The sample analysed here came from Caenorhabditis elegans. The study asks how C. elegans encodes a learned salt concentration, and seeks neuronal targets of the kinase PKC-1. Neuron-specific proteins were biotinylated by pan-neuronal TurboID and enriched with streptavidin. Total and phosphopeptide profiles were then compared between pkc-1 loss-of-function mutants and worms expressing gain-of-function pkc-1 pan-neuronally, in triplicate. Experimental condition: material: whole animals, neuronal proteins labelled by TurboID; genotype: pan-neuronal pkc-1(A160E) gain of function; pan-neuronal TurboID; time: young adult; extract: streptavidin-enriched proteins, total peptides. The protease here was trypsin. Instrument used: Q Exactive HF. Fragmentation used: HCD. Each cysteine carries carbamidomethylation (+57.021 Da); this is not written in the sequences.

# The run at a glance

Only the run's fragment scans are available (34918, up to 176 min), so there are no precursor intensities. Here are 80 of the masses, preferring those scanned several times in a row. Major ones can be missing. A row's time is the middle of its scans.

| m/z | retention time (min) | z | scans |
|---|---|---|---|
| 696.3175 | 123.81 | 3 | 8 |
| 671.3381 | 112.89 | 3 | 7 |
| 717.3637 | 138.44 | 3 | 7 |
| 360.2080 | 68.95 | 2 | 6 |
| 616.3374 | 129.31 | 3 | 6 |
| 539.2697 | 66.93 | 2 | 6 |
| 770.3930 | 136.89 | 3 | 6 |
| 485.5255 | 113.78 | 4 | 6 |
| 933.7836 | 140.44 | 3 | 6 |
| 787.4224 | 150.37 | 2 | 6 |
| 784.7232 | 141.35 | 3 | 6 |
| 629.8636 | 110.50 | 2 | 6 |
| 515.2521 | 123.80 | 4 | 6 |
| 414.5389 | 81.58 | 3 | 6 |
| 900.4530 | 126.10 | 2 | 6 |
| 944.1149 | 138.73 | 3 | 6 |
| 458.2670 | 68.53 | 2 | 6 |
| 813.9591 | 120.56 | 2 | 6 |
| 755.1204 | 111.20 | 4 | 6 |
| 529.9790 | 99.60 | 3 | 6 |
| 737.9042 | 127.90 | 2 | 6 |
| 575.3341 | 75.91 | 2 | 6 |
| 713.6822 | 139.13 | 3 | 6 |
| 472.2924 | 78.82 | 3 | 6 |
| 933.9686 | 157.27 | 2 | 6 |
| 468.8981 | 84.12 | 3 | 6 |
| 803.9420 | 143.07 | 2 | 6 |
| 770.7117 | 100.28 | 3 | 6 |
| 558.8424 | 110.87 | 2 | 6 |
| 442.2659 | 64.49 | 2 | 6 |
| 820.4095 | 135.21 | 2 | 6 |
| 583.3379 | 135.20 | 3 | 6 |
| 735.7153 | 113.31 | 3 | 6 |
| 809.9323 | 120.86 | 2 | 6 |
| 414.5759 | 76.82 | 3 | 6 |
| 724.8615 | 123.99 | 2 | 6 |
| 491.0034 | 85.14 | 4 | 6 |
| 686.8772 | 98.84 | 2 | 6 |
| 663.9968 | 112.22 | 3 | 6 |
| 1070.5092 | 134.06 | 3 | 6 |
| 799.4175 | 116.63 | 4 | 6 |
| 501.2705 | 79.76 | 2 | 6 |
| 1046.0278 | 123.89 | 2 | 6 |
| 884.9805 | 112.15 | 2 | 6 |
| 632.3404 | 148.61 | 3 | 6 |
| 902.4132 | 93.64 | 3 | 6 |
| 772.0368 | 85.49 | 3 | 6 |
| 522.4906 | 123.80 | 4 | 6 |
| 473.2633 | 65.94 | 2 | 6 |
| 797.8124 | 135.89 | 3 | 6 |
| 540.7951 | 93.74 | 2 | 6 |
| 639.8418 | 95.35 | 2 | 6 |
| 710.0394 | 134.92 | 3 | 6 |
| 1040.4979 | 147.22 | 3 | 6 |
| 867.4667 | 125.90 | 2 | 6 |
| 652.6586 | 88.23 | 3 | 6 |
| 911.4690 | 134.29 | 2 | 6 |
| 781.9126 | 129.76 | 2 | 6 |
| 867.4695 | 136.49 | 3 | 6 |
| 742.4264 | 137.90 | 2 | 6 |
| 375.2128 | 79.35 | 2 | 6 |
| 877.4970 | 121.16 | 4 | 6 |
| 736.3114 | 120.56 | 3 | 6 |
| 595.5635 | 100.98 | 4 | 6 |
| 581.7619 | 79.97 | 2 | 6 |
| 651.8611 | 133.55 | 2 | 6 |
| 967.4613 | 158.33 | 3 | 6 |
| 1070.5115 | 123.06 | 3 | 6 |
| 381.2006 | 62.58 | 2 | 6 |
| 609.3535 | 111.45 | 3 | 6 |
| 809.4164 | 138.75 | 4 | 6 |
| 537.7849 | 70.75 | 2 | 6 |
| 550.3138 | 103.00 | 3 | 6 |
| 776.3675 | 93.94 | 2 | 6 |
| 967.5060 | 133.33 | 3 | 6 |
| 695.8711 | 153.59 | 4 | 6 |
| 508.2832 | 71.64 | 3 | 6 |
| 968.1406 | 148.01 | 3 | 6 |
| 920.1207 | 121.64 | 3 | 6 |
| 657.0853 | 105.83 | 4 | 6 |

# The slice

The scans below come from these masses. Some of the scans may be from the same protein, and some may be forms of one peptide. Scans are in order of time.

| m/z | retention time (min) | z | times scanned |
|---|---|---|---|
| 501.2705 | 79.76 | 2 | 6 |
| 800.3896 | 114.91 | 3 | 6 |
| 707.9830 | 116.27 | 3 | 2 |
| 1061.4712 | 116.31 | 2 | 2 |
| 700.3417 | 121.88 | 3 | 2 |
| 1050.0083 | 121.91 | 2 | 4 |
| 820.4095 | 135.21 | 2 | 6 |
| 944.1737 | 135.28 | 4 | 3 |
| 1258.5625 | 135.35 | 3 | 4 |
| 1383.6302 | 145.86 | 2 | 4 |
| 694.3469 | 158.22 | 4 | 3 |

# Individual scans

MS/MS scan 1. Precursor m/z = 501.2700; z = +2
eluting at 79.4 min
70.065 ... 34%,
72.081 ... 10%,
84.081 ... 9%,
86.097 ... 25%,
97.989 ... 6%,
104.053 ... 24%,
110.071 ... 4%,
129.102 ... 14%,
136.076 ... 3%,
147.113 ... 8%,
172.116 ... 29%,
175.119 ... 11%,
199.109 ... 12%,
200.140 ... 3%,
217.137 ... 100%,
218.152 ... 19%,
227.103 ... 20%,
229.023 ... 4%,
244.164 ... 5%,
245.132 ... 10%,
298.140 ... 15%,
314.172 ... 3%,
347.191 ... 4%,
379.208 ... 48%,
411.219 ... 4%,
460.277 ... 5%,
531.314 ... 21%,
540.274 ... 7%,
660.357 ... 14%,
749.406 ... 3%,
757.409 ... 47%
Candidate: MIPEALEAK - 99%
From: Glutamate decarboxylase 1 (unc-25, G5EDB7)
Ion assignments: y1 147.11 | y2 218.15 | y3 347.19 | y4 460.28 | y5 531.31 | y6 660.36 | y7 757.41 | y7 2+ 379.21 | b2 245.13 | y1-H2O 129.10 | y2-H2O 200.14 | a2 217.14 | int(PE-CO) 199.11 | int(PE) 227.10 | int(PEA) 298.14 | int(EAL) 314.17 | Imm-P 70.07 | Imm-K-NH3 84.08 | Imm-L/I 86.10 | Imm-M 104.05

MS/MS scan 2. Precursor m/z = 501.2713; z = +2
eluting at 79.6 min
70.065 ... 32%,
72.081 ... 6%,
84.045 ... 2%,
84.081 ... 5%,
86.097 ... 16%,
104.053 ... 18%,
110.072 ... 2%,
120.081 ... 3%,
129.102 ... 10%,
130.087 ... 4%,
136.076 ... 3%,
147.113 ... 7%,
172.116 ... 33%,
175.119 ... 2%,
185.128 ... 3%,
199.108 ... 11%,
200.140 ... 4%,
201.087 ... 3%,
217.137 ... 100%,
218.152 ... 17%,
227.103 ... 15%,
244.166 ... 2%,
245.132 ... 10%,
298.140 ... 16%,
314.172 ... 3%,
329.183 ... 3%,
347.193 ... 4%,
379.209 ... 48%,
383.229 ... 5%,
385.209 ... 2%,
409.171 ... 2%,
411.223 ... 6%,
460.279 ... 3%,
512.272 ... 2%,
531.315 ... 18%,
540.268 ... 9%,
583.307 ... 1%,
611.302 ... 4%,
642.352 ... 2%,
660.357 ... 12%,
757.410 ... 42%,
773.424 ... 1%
The same precursor as scan 1 and at about the same time. The peaks in common include scan 1's y1, y2, y3, y4, y5, y6, y7 and y7 2+.
Candidate: MIPEALEAK - 99%
From: Glutamate decarboxylase 1 (unc-25, G5EDB7)
Ion assignments: y1 147.11 | y2 218.15 | y3 347.19 | y4 460.28 | y5 531.32 | y6 660.36 | y7 757.41 | y7 2+ 379.21 | b2 245.13 | y1-H2O 129.10 | y1-NH3 130.09 | y2-H2O 200.14 | y3-H2O 329.18 | y6-H2O 642.35 | a2 217.14 | int(AL) 185.13 | int(PE-CO) 199.11 | int(EA) 201.09 | int(PE) 227.10 | int(PEA) 298.14 | int(EAL) 314.17 | int(ALEA) 385.21 | int(IPEA) 411.22 | int(PEALE) 540.27 | int(PEALEA) 611.30 | Imm-P 70.07 | Imm-E-H2O 84.05 | Imm-K-NH3 84.08 | Imm-L/I 86.10 | Imm-M 104.05

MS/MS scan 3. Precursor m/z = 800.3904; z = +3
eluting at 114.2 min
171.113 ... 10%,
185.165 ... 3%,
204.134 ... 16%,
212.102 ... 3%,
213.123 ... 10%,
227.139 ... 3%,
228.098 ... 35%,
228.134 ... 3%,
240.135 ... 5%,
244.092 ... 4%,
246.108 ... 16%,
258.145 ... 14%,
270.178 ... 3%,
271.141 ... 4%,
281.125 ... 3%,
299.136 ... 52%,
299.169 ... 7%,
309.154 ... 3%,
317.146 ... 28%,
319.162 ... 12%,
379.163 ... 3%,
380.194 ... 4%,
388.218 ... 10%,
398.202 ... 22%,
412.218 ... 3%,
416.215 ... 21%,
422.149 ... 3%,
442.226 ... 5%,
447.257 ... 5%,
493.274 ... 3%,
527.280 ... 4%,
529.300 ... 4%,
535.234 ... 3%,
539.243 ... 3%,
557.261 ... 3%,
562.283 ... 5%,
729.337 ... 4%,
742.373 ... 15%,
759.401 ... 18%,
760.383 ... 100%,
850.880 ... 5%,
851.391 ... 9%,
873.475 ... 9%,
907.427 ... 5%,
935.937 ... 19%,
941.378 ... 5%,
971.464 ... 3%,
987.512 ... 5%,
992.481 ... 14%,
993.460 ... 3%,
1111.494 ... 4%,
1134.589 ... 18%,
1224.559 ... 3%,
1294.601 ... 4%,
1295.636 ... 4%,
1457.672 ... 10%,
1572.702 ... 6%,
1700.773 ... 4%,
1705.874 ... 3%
Candidate: SASAVLGIGADYCFNIPTDKN[Deamidated]GK - 99%
From: Glutamate decarboxylase 1 (unc-25, G5EDB7)
Ion assignments: y2 204.13 | y3 319.16 | y4 447.26 | y5 562.28 | y7 760.38 | y8 873.48 | y9 987.51 | y10 1134.59 | y11 1294.60 | y12 1457.67 | y12 2+ 729.34 | y13 1572.70 | y15 1700.77 | y15 2+ 850.88 | y16 2+ 907.43 | y17 2+ 935.94 | y18 2+ 992.48 | b3 246.11 | b4 317.15 | b5 416.22 | b6 529.30 | y7-H2O 742.37 | b3-H2O 228.10 | b4-H2O 299.14 | b5-H2O 398.20 | a5 388.22 | int(AV) 171.11 | int(NI) 228.13 | int(SAV-H2O) 240.14 | int(GAD) 244.09 | int(SAV) 258.15 | int(CFN) 422.15 | int(CFNI) 535.23 | int(PTDKN[Deamidated]) 557.26

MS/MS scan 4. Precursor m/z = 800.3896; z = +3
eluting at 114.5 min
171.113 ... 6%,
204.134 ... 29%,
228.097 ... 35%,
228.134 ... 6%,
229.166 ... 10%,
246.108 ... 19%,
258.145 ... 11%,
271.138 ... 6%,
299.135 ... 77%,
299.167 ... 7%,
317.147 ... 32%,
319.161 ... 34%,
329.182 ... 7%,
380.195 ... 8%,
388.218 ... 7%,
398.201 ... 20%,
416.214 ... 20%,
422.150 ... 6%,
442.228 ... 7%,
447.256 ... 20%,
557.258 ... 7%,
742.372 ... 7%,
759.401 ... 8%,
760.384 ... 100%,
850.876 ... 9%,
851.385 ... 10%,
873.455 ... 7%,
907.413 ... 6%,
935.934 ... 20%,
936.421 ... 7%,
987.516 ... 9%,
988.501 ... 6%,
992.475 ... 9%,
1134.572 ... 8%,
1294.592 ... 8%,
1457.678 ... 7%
The same precursor as scan 3 and at about the same time. Recurring here: that scan's y9, y10, y11, y12, y15 2+, y16 2+, y17 2+ and y18 2+.
Candidate: SASAVLGIGADYCFNIPTDKN[Deamidated]GK - 99%
From: Glutamate decarboxylase 1 (unc-25, G5EDB7)
Ion assignments: y2 204.13 | y3 319.16 | y4 447.26 | y7 760.38 | y8 873.46 | y9 987.52 | y10 1134.57 | y11 1294.59 | y12 1457.68 | y15 2+ 850.88 | y16 2+ 907.41 | y17 2+ 935.93 | y18 2+ 992.48 | b3 246.11 | b4 317.15 | b5 416.21 | y7-H2O 742.37 | b3-H2O 228.10 | b4-H2O 299.14 | b5-H2O 398.20 | a5 388.22 | int(AV) 171.11 | int(NI) 228.13 | int(SAV) 258.15 | int(ASAV) 329.18 | int(CFN) 422.15 | int(PTDK) 442.23 | int(PTDKN[Deamidated]) 557.26 | y15 2+ isotope 851.39

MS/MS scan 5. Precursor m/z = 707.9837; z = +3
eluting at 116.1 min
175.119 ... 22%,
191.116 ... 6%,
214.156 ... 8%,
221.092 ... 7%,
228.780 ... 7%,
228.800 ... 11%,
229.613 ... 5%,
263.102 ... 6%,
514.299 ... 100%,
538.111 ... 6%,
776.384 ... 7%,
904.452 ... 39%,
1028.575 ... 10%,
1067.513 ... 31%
Candidate: FACCTAGSTVYGAFDPLER - 90%
From: Glutamate decarboxylase 1 (unc-25, G5EDB7)
Ion assignments: y1 175.12 | y4 514.30 | y8 904.45 | y9 1067.51 | a2 191.12 | int(YG) 221.09 | int(FD) 263.10

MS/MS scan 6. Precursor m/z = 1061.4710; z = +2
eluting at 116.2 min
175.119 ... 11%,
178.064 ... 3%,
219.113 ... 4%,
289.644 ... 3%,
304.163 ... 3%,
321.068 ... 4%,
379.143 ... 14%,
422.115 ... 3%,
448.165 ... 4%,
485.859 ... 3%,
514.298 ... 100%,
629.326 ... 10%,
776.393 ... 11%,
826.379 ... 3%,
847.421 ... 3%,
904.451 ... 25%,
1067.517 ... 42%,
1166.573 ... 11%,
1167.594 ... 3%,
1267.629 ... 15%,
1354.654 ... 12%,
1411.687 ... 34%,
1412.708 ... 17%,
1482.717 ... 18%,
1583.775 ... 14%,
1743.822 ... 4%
The same neutral mass as scan 5, at another charge and at about the same time. Shared peaks include that scan's y1, y4, y8 and y9.
Candidate: FACCTAGSTVYGAFDPLER - 99%
From: Glutamate decarboxylase 1 (unc-25, G5EDB7)
Ion assignments: y1 175.12 | y2 304.16 | y4 514.30 | y5 629.33 | y6 776.39 | y7 847.42 | y8 904.45 | y9 1067.52 | y10 1166.57 | y11 1267.63 | y12 1354.65 | y13 1411.69 | y14 1482.72 | y15 1583.78 | y16 1743.82 | b2 219.11 | b3 379.14 | int(CC) 321.07 | int(CCT) 422.12

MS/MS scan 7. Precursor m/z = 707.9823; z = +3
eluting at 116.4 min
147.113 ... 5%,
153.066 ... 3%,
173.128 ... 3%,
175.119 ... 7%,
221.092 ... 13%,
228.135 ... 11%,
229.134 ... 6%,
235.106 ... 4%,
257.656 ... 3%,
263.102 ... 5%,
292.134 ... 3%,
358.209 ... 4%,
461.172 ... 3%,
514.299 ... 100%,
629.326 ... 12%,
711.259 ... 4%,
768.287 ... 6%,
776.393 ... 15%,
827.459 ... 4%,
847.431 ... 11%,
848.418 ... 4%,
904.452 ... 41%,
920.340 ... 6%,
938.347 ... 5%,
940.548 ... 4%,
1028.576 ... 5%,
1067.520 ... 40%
The same neutral mass as scan 6, in a different charge state and at about the same time. Recurring here: scan 6's y1, y4, y5, y6, y7, y8 and y9.
Candidate: FACCTAGSTVYGAFDPLER - 99%
From: Glutamate decarboxylase 1 (unc-25, G5EDB7)
Ion assignments: y1 175.12 | y4 514.30 | y4 2+ 257.66 | y5 629.33 | y6 776.39 | y7 847.43 | y8 904.45 | y9 1067.52 | b6 711.26 | b7 768.29 | b9-H2O 938.35 | int(YG) 221.09 | int(FD-CO) 235.11 | int(FD) 263.10

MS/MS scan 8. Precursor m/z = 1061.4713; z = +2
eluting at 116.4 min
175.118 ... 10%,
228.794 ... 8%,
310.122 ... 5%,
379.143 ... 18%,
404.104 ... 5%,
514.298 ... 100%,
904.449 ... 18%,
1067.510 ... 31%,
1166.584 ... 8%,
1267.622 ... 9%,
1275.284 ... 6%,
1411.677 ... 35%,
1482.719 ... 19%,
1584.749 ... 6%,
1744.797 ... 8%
Same precursor as scan 6 and at about the same time. Shared peaks include scan 6's y1, y4, y8, y9, y10, y11, y13 and y14.
Candidate: FACCTAGSTVYGAFDPLER - 99%
From: Glutamate decarboxylase 1 (unc-25, G5EDB7)
Ion assignments: y1 175.12 | y4 514.30 | y8 904.45 | y9 1067.51 | y10 1166.58 | y11 1267.62 | y13 1411.68 | y14 1482.72 | b3 379.14

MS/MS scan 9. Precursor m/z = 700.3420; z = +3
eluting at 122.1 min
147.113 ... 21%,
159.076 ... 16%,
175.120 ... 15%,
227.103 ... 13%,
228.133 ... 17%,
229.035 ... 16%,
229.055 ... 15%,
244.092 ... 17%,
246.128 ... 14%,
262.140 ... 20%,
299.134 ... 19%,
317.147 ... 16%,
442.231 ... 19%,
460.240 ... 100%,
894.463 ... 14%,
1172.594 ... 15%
Against scan 4, this peptide measures about 300.14 Da lighter. The peaks in common include scan 4's b4. Shifted by that mass: that scan's y4 to 147.11 (y1 here), y7 to 460.24 (y4 here).
Candidate: SASAVLGIGADYCFNIPTDK - 90%
From: Glutamate decarboxylase 1 (unc-25, G5EDB7)
Ion assignments: y1 147.11 | y2 262.14 | y4 460.24 | b2 159.08 | b4 317.15 | y4-H2O 442.23 | b4-H2O 299.13 | int(NI) 228.13 | int(GAD) 244.09

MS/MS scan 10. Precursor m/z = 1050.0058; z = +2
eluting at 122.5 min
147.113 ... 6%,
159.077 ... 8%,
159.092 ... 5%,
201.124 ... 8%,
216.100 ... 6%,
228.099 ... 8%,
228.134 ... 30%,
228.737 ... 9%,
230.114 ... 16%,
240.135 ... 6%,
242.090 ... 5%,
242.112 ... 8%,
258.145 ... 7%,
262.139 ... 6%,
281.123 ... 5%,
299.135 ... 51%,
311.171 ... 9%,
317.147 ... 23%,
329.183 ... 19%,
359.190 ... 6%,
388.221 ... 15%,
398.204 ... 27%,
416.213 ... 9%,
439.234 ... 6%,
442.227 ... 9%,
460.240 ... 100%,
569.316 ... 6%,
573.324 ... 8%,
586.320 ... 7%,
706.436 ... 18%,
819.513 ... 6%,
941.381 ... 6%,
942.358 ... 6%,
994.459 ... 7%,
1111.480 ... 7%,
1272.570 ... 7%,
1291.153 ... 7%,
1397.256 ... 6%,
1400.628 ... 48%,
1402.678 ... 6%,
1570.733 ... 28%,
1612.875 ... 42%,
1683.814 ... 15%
The same neutral mass as scan 9, in a different charge state and at about the same time. Recurring here: scan 9's b2, b4, y1, y2 and y4.
Candidate: SASAVLGIGADYCFNIPTDK - 99%
From: Glutamate decarboxylase 1 (unc-25, G5EDB7)
Ion assignments: y1 147.11 | y2 262.14 | y4 460.24 | y5 573.32 | y8 994.46 | y10 1272.57 | y12 1400.63 | y14 1570.73 | y15 1683.81 | b2 159.08 | b4 317.15 | b5 416.21 | b7 586.32 | y4-H2O 442.23 | b3-H2O 228.10 | b4-H2O 299.14 | b5-H2O 398.20 | a5 388.22 | int(NI) 228.13 | int(ASA) 230.11 | int(SAV-H2O) 240.14 | int(SAV) 258.15 | int(ASAV) 329.18

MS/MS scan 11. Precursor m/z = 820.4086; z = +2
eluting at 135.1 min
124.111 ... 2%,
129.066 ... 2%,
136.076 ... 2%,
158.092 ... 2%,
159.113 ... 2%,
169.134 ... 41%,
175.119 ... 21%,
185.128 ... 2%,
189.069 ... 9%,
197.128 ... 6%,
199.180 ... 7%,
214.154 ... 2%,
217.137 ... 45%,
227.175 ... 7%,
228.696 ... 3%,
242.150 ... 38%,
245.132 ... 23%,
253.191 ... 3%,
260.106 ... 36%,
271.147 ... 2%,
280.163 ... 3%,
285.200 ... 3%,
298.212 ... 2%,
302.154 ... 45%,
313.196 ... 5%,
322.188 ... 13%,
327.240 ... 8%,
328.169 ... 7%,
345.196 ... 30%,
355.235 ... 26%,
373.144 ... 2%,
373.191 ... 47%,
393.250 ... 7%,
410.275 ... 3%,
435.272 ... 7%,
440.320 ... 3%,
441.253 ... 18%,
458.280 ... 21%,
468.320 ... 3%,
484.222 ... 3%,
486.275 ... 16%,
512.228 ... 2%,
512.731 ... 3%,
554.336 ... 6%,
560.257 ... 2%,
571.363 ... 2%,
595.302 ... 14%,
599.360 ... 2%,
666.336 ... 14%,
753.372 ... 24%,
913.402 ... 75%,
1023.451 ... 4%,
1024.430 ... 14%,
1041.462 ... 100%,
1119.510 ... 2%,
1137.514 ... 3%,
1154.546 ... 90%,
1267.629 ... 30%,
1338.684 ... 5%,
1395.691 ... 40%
Candidate: LMGALLQCSACLFR - 99%
From: Glutamate decarboxylase 1 (unc-25, G5EDB7)
Ion assignments: y1 175.12 | y2 322.19 | y3 435.27 | y4 595.30 | y5 666.34 | y6 753.37 | y7 913.40 | y8 1041.46 | y9 1154.55 | y10 1267.63 | y12 1395.69 | b2 245.13 | b3 302.15 | b4 373.19 | b5 486.28 | b6 599.36 | y1-NH3 158.09 | y8-H2O 1023.45 | y8-NH3 1024.43 | y8-H2O 2+ 512.23 | y9-NH3 1137.51 | a2 217.14 | a4 345.20 | a5 458.28 | a6 571.36 | int(GA) 129.07 | int(AL) 185.13 | int(MG) 189.07 | int(LL-CO) 199.18 | int(LQ-CO) 214.15 | int(LL) 227.18 | int(LQ) 242.15 | int(MGA) 260.11 | int(ALL) 298.21 | int(LLQ) 355.24

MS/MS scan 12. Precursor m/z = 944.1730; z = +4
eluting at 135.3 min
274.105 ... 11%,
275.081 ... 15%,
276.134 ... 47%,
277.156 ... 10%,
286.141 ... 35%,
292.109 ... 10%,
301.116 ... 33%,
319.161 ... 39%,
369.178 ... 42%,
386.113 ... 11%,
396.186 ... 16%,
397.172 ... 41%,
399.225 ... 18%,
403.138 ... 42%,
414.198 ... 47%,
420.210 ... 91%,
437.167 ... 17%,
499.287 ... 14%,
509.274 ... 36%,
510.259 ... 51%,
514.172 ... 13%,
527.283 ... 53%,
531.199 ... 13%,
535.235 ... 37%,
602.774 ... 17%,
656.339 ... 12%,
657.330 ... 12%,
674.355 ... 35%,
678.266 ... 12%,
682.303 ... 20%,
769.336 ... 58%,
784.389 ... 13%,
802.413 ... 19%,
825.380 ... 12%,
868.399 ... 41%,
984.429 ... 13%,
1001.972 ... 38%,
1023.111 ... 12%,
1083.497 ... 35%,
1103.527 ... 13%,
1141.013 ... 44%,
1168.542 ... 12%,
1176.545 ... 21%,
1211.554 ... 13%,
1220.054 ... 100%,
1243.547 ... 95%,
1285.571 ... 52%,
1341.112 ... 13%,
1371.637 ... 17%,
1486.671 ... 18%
Candidate: QDGLLFQCNQMSADYLFQQDKPYDVSFDTGDK - 99%
From: Glutamate decarboxylase 1 (unc-25, G5EDB7)
Ion assignments: y3 319.16 | y4 420.21 | y5 535.24 | y6 682.30 | y7 769.34 | y8 868.40 | y11 1243.55 | y12 1371.64 | y13 1486.67 | y17 2+ 1001.97 | y18 2+ 1083.50 | y19 2+ 1141.01 | y20 2+ 1176.55 | y21 2+ 1220.05 | y22 2+ 1285.57 | b3 301.12 | b4 414.20 | b5 527.28 | b6 674.36 | b7 802.41 | b4-H2O 396.19 | b4-NH3 397.17 | b5-H2O 509.27 | b5-NH3 510.26 | b6-H2O 656.34 | b6-NH3 657.33 | b7-H2O 784.39 | a5 499.29 | int(SAD) 274.11 | int(CN) 275.08 | int(FQ) 276.13 | int(YL) 277.16 | int(DGL) 286.14 | int(DGLL) 399.23 | int(QCN) 403.14 | int(SADY) 437.17 | int(QCNQ) 531.20

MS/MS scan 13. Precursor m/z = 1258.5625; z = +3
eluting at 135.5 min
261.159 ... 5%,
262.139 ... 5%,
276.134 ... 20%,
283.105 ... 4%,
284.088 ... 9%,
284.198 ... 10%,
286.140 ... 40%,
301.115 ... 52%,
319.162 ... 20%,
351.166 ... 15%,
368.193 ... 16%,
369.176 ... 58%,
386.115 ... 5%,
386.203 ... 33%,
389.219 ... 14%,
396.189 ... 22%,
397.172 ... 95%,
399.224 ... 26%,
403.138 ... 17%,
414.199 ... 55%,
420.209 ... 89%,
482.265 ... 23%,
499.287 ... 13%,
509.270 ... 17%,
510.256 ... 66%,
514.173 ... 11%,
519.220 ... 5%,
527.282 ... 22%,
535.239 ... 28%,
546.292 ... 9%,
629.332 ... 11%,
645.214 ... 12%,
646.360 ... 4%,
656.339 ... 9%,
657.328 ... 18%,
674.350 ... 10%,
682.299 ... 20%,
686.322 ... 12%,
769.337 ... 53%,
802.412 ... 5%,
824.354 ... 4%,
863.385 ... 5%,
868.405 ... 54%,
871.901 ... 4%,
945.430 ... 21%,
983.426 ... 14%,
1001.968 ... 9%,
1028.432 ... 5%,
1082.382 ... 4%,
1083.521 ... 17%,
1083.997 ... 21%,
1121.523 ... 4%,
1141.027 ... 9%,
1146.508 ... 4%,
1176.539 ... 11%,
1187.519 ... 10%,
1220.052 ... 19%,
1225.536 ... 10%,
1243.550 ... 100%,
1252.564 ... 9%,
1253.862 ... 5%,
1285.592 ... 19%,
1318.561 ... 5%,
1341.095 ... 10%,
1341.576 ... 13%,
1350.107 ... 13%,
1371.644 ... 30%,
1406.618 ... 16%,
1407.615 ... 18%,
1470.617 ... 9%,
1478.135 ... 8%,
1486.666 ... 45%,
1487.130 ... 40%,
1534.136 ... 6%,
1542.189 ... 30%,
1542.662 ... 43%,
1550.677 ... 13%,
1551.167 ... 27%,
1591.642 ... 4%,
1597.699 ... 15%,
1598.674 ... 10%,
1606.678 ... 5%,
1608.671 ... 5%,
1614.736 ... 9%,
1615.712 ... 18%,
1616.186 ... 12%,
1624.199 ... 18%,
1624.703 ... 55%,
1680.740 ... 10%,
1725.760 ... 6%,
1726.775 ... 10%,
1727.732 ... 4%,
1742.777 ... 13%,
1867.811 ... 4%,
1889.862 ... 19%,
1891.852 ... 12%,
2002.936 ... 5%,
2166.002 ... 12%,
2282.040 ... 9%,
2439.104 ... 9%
Same neutral mass as scan 12, at another charge and at about the same time. The peaks in common include scan 12's y12, y13, y17 2+, y18 2+, y19 2+, y20 2+, y21 2+ and y22 2+.
Candidate: QDGLLFQCNQMSADYLFQQDKPYDVSFDTGDK - 99%
From: Glutamate decarboxylase 1 (unc-25, G5EDB7)
Ion assignments: y2 262.14 | y3 319.16 | y4 420.21 | y5 535.24 | y6 682.30 | y7 769.34 | y8 868.41 | y9 983.43 | y10 1146.51 | y11 1243.55 | y12 1371.64 | y12 2+ 686.32 | y13 1486.67 | y14 1614.74 | y15 1742.78 | y15 2+ 871.90 | y16 1889.86 | y16 2+ 945.43 | y17 2002.94 | y17 2+ 1001.97 | y18 2166.00 | y18 2+ 1083.52 | y19 2+ 1141.03 | y20 2+ 1176.54 | y21 2439.10 | y21 2+ 1220.05 | y22 2+ 1285.59 | y24 2+ 1406.62 | y26 2+ 1550.68 | y27 2+ 1624.20 | y28 2+ 1680.74 | b3 301.12 | b4 414.20 | b5 527.28 | b6 674.35 | b7 802.41 | b14 1608.67 | y11-H2O 1225.54 | y14-NH3 1597.70 | y15-NH3 1725.76 | y15-NH3 2+ 863.39 | y23-NH3 2+ 1341.10 | y25-NH3 2+ 1478.14 | y27-NH3 2+ 1615.71 | b3-H2O 283.11 | b3-NH3 284.09 | b4-H2O 396.19 | b4-NH3 397.17 | b5-H2O 509.27 | b5-NH3 510.26 | b6-H2O 656.34 | b6-NH3 657.33 | b10-NH3 1187.52 | b11-NH3 1318.56 | b14-NH3 1591.64 | b16-NH3 1867.81 | a4 386.20 | a5 499.29 | a6 646.36 | precursor-H2O 3+ 1252.56 | int(LF) 261.16 | int(FQ) 276.13 | int(GLL) 284.20 | int(DGL) 286.14 | int(LFQ) 389.22 | int(DGLL) 399.22 | int(QCN) 403.14 | int(FQQD) 519.22 | y26 2+ isotope 1551.17 | y27 2+ isotope 1624.70 | y15-NH3 isotope 1726.78

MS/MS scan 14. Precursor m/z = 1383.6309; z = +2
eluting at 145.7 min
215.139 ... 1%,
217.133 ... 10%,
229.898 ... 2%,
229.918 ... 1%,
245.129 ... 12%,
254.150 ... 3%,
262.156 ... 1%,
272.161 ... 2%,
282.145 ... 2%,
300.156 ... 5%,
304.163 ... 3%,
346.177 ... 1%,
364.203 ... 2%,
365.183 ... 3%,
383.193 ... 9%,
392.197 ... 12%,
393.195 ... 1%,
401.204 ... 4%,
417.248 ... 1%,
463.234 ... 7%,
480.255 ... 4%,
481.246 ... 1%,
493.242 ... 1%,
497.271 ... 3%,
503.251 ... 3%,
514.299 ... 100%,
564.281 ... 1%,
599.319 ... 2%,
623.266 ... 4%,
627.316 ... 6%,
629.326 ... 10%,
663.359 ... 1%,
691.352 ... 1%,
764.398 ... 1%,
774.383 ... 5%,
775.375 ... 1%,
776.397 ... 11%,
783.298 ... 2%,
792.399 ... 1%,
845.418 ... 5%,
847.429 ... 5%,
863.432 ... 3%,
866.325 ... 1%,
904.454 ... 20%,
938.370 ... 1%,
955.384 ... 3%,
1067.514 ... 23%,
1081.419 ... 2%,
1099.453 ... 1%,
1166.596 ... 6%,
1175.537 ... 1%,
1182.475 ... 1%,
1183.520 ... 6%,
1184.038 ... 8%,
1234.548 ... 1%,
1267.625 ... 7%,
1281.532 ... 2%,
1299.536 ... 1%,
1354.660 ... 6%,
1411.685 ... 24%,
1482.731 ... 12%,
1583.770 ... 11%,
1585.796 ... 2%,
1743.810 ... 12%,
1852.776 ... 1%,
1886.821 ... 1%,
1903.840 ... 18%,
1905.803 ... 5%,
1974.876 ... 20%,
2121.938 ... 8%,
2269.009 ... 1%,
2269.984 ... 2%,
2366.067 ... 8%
Against scan 5, this peptide measures about 644.32 Da heavier. Recurring here: that scan's y4, y8 and y9.
Candidate: EGLTPFFACCTAGSTVYGAFDPLER - 99%
From: Glutamate decarboxylase 1 (unc-25, G5EDB7)
Ion assignments: y2 304.16 | y3 417.25 | y4 514.30 | y5 629.33 | y6 776.40 | y7 847.43 | y8 904.45 | y9 1067.51 | y10 1166.60 | y11 1267.63 | y12 1354.66 | y13 1411.69 | y14 1482.73 | y15 1583.77 | y16 1743.81 | y17 1903.84 | y18 1974.88 | y19 2121.94 | y20 2269.01 | y21 2366.07 | y21 2+ 1183.52 | b3 300.16 | b4 401.20 | b7 792.40 | b8 863.43 | y4-NH3 497.27 | y17-NH3 1886.82 | b3-H2O 282.15 | b4-H2O 383.19 | b6-H2O 627.32 | b7-H2O 774.38 | b8-H2O 845.42 | a3 272.16 | a7 764.40 | int(LT) 215.14 | int(PF-CO) 217.13 | int(PF) 245.13 | int(TPF) 346.18 | int(PFF) 392.20 | int(PFFA) 463.23 | int(TPFF) 493.24 | int(PFFAC) 623.27 | int(PFFACC) 783.30

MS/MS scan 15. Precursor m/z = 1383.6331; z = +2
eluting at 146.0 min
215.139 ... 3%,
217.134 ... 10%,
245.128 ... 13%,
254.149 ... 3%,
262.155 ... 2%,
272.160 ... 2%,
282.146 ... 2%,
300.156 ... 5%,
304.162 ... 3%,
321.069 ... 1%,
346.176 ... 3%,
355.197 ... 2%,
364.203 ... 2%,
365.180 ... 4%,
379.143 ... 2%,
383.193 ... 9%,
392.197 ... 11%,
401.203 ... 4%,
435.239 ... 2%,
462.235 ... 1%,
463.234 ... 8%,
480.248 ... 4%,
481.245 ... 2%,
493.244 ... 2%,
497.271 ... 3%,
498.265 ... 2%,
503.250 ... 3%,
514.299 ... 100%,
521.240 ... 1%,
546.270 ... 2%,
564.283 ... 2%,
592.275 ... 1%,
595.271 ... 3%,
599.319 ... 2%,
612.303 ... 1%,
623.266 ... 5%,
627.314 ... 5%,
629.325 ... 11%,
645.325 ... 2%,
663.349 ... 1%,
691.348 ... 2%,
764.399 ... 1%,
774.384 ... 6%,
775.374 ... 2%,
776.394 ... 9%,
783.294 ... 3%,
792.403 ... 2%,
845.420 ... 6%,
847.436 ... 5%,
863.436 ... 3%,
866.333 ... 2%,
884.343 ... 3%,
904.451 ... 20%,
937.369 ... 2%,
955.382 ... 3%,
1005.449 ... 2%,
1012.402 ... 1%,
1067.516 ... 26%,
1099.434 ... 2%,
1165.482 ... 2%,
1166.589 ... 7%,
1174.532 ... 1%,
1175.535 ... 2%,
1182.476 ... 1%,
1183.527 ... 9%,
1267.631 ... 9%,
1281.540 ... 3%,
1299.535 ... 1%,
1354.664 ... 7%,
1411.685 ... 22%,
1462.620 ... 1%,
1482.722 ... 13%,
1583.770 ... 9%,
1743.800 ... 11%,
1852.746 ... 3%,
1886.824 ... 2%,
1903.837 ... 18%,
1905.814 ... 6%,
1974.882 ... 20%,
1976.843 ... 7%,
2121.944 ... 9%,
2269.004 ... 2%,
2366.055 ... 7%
Same precursor as scan 14 and at about the same time. Recurring here: scan 14's y15, y16, y17, y18, y19, y20, y21 and y21 2+.
Candidate: EGLTPFFACCTAGSTVYGAFDPLER - 99%
From: Glutamate decarboxylase 1 (unc-25, G5EDB7)
Ion assignments: y2 304.16 | y4 514.30 | y5 629.33 | y6 776.39 | y7 847.44 | y8 904.45 | y9 1067.52 | y10 1166.59 | y11 1267.63 | y12 1354.66 | y13 1411.69 | y14 1482.72 | y15 1583.77 | y16 1743.80 | y17 1903.84 | y18 1974.88 | y19 2121.94 | y20 2269.00 | y21 2366.06 | y21 2+ 1183.53 | b3 300.16 | b4 401.20 | b6 645.33 | b8 863.44 | y4-NH3 497.27 | y5-NH3 612.30 | y21-H2O 2+ 1174.53 | b3-H2O 282.15 | b4-H2O 383.19 | b5-H2O 480.25 | b6-H2O 627.31 | b7-H2O 774.38 | b8-H2O 845.42 | b9-H2O 1005.45 | b10-H2O 1165.48 | a3 272.16 | int(LT) 215.14 | int(PF-CO) 217.13 | int(PF) 245.13 | int(CC) 321.07 | int(TPF) 346.18 | int(FAC) 379.14 | int(PFF) 392.20 | int(PFFA) 463.23 | int(TPFF) 493.24 | int(PFFAC) 623.27 | int(PFFACC) 783.29

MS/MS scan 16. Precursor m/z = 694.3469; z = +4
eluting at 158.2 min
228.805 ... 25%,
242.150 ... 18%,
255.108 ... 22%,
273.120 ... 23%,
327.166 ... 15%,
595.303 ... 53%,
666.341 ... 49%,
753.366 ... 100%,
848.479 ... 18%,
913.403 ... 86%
Compared with scan 11, the neutral mass is about 1134.56 Da heavier. The peaks in common include scan 11's y4, y5, y6 and y7.
Candidate: ANSVTWNPHKLMGALLQCSACLFR - 60%
From: Glutamate decarboxylase 1 (unc-25, G5EDB7), if the peptide is right
Ion assignments: y4 595.30 | y5 666.34 | y6 753.37 | y7 913.40 | b3 273.12 | b3-H2O 255.11 | int(LQ) 242.15

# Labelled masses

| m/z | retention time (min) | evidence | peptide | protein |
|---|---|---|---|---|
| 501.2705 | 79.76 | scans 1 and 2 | MIPEALEAK | unc-25 |
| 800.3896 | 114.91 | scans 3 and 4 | SASAVLGIGADYCFNIPTDKN[Deamidated]GK | unc-25 |
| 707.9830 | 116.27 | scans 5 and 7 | FACCTAGSTVYGAFDPLER | unc-25 |
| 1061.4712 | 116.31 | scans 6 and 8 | FACCTAGSTVYGAFDPLER | unc-25 |
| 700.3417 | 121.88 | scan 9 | SASAVLGIGADYCFNIPTDK | unc-25 |
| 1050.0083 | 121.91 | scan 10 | SASAVLGIGADYCFNIPTDK | unc-25 |
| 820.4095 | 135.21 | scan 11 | LMGALLQCSACLFR | unc-25 |
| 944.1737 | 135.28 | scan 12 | QDGLLFQCNQMSADYLFQQDKPYDVSFDTGDK | unc-25 |
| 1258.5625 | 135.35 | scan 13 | QDGLLFQCNQMSADYLFQQDKPYDVSFDTGDK | unc-25 |
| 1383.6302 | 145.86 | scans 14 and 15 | EGLTPFFACCTAGSTVYGAFDPLER | unc-25 |
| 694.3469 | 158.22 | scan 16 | ANSVTWNPHKLMGALLQCSACLFR (uncertain) | unc-25, if the peptide is right |

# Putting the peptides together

- Scans 1, 2, 3, 4, 5, 6, 7, 8, 9, 10, 11, 12, 13, 14 and 15: 7 peptides of Glutamate decarboxylase 1 (unc-25, G5EDB7). These scans cover residues 211-242, 249-273 and 321-366 of its 508 residues. Scan 16 may belong here too.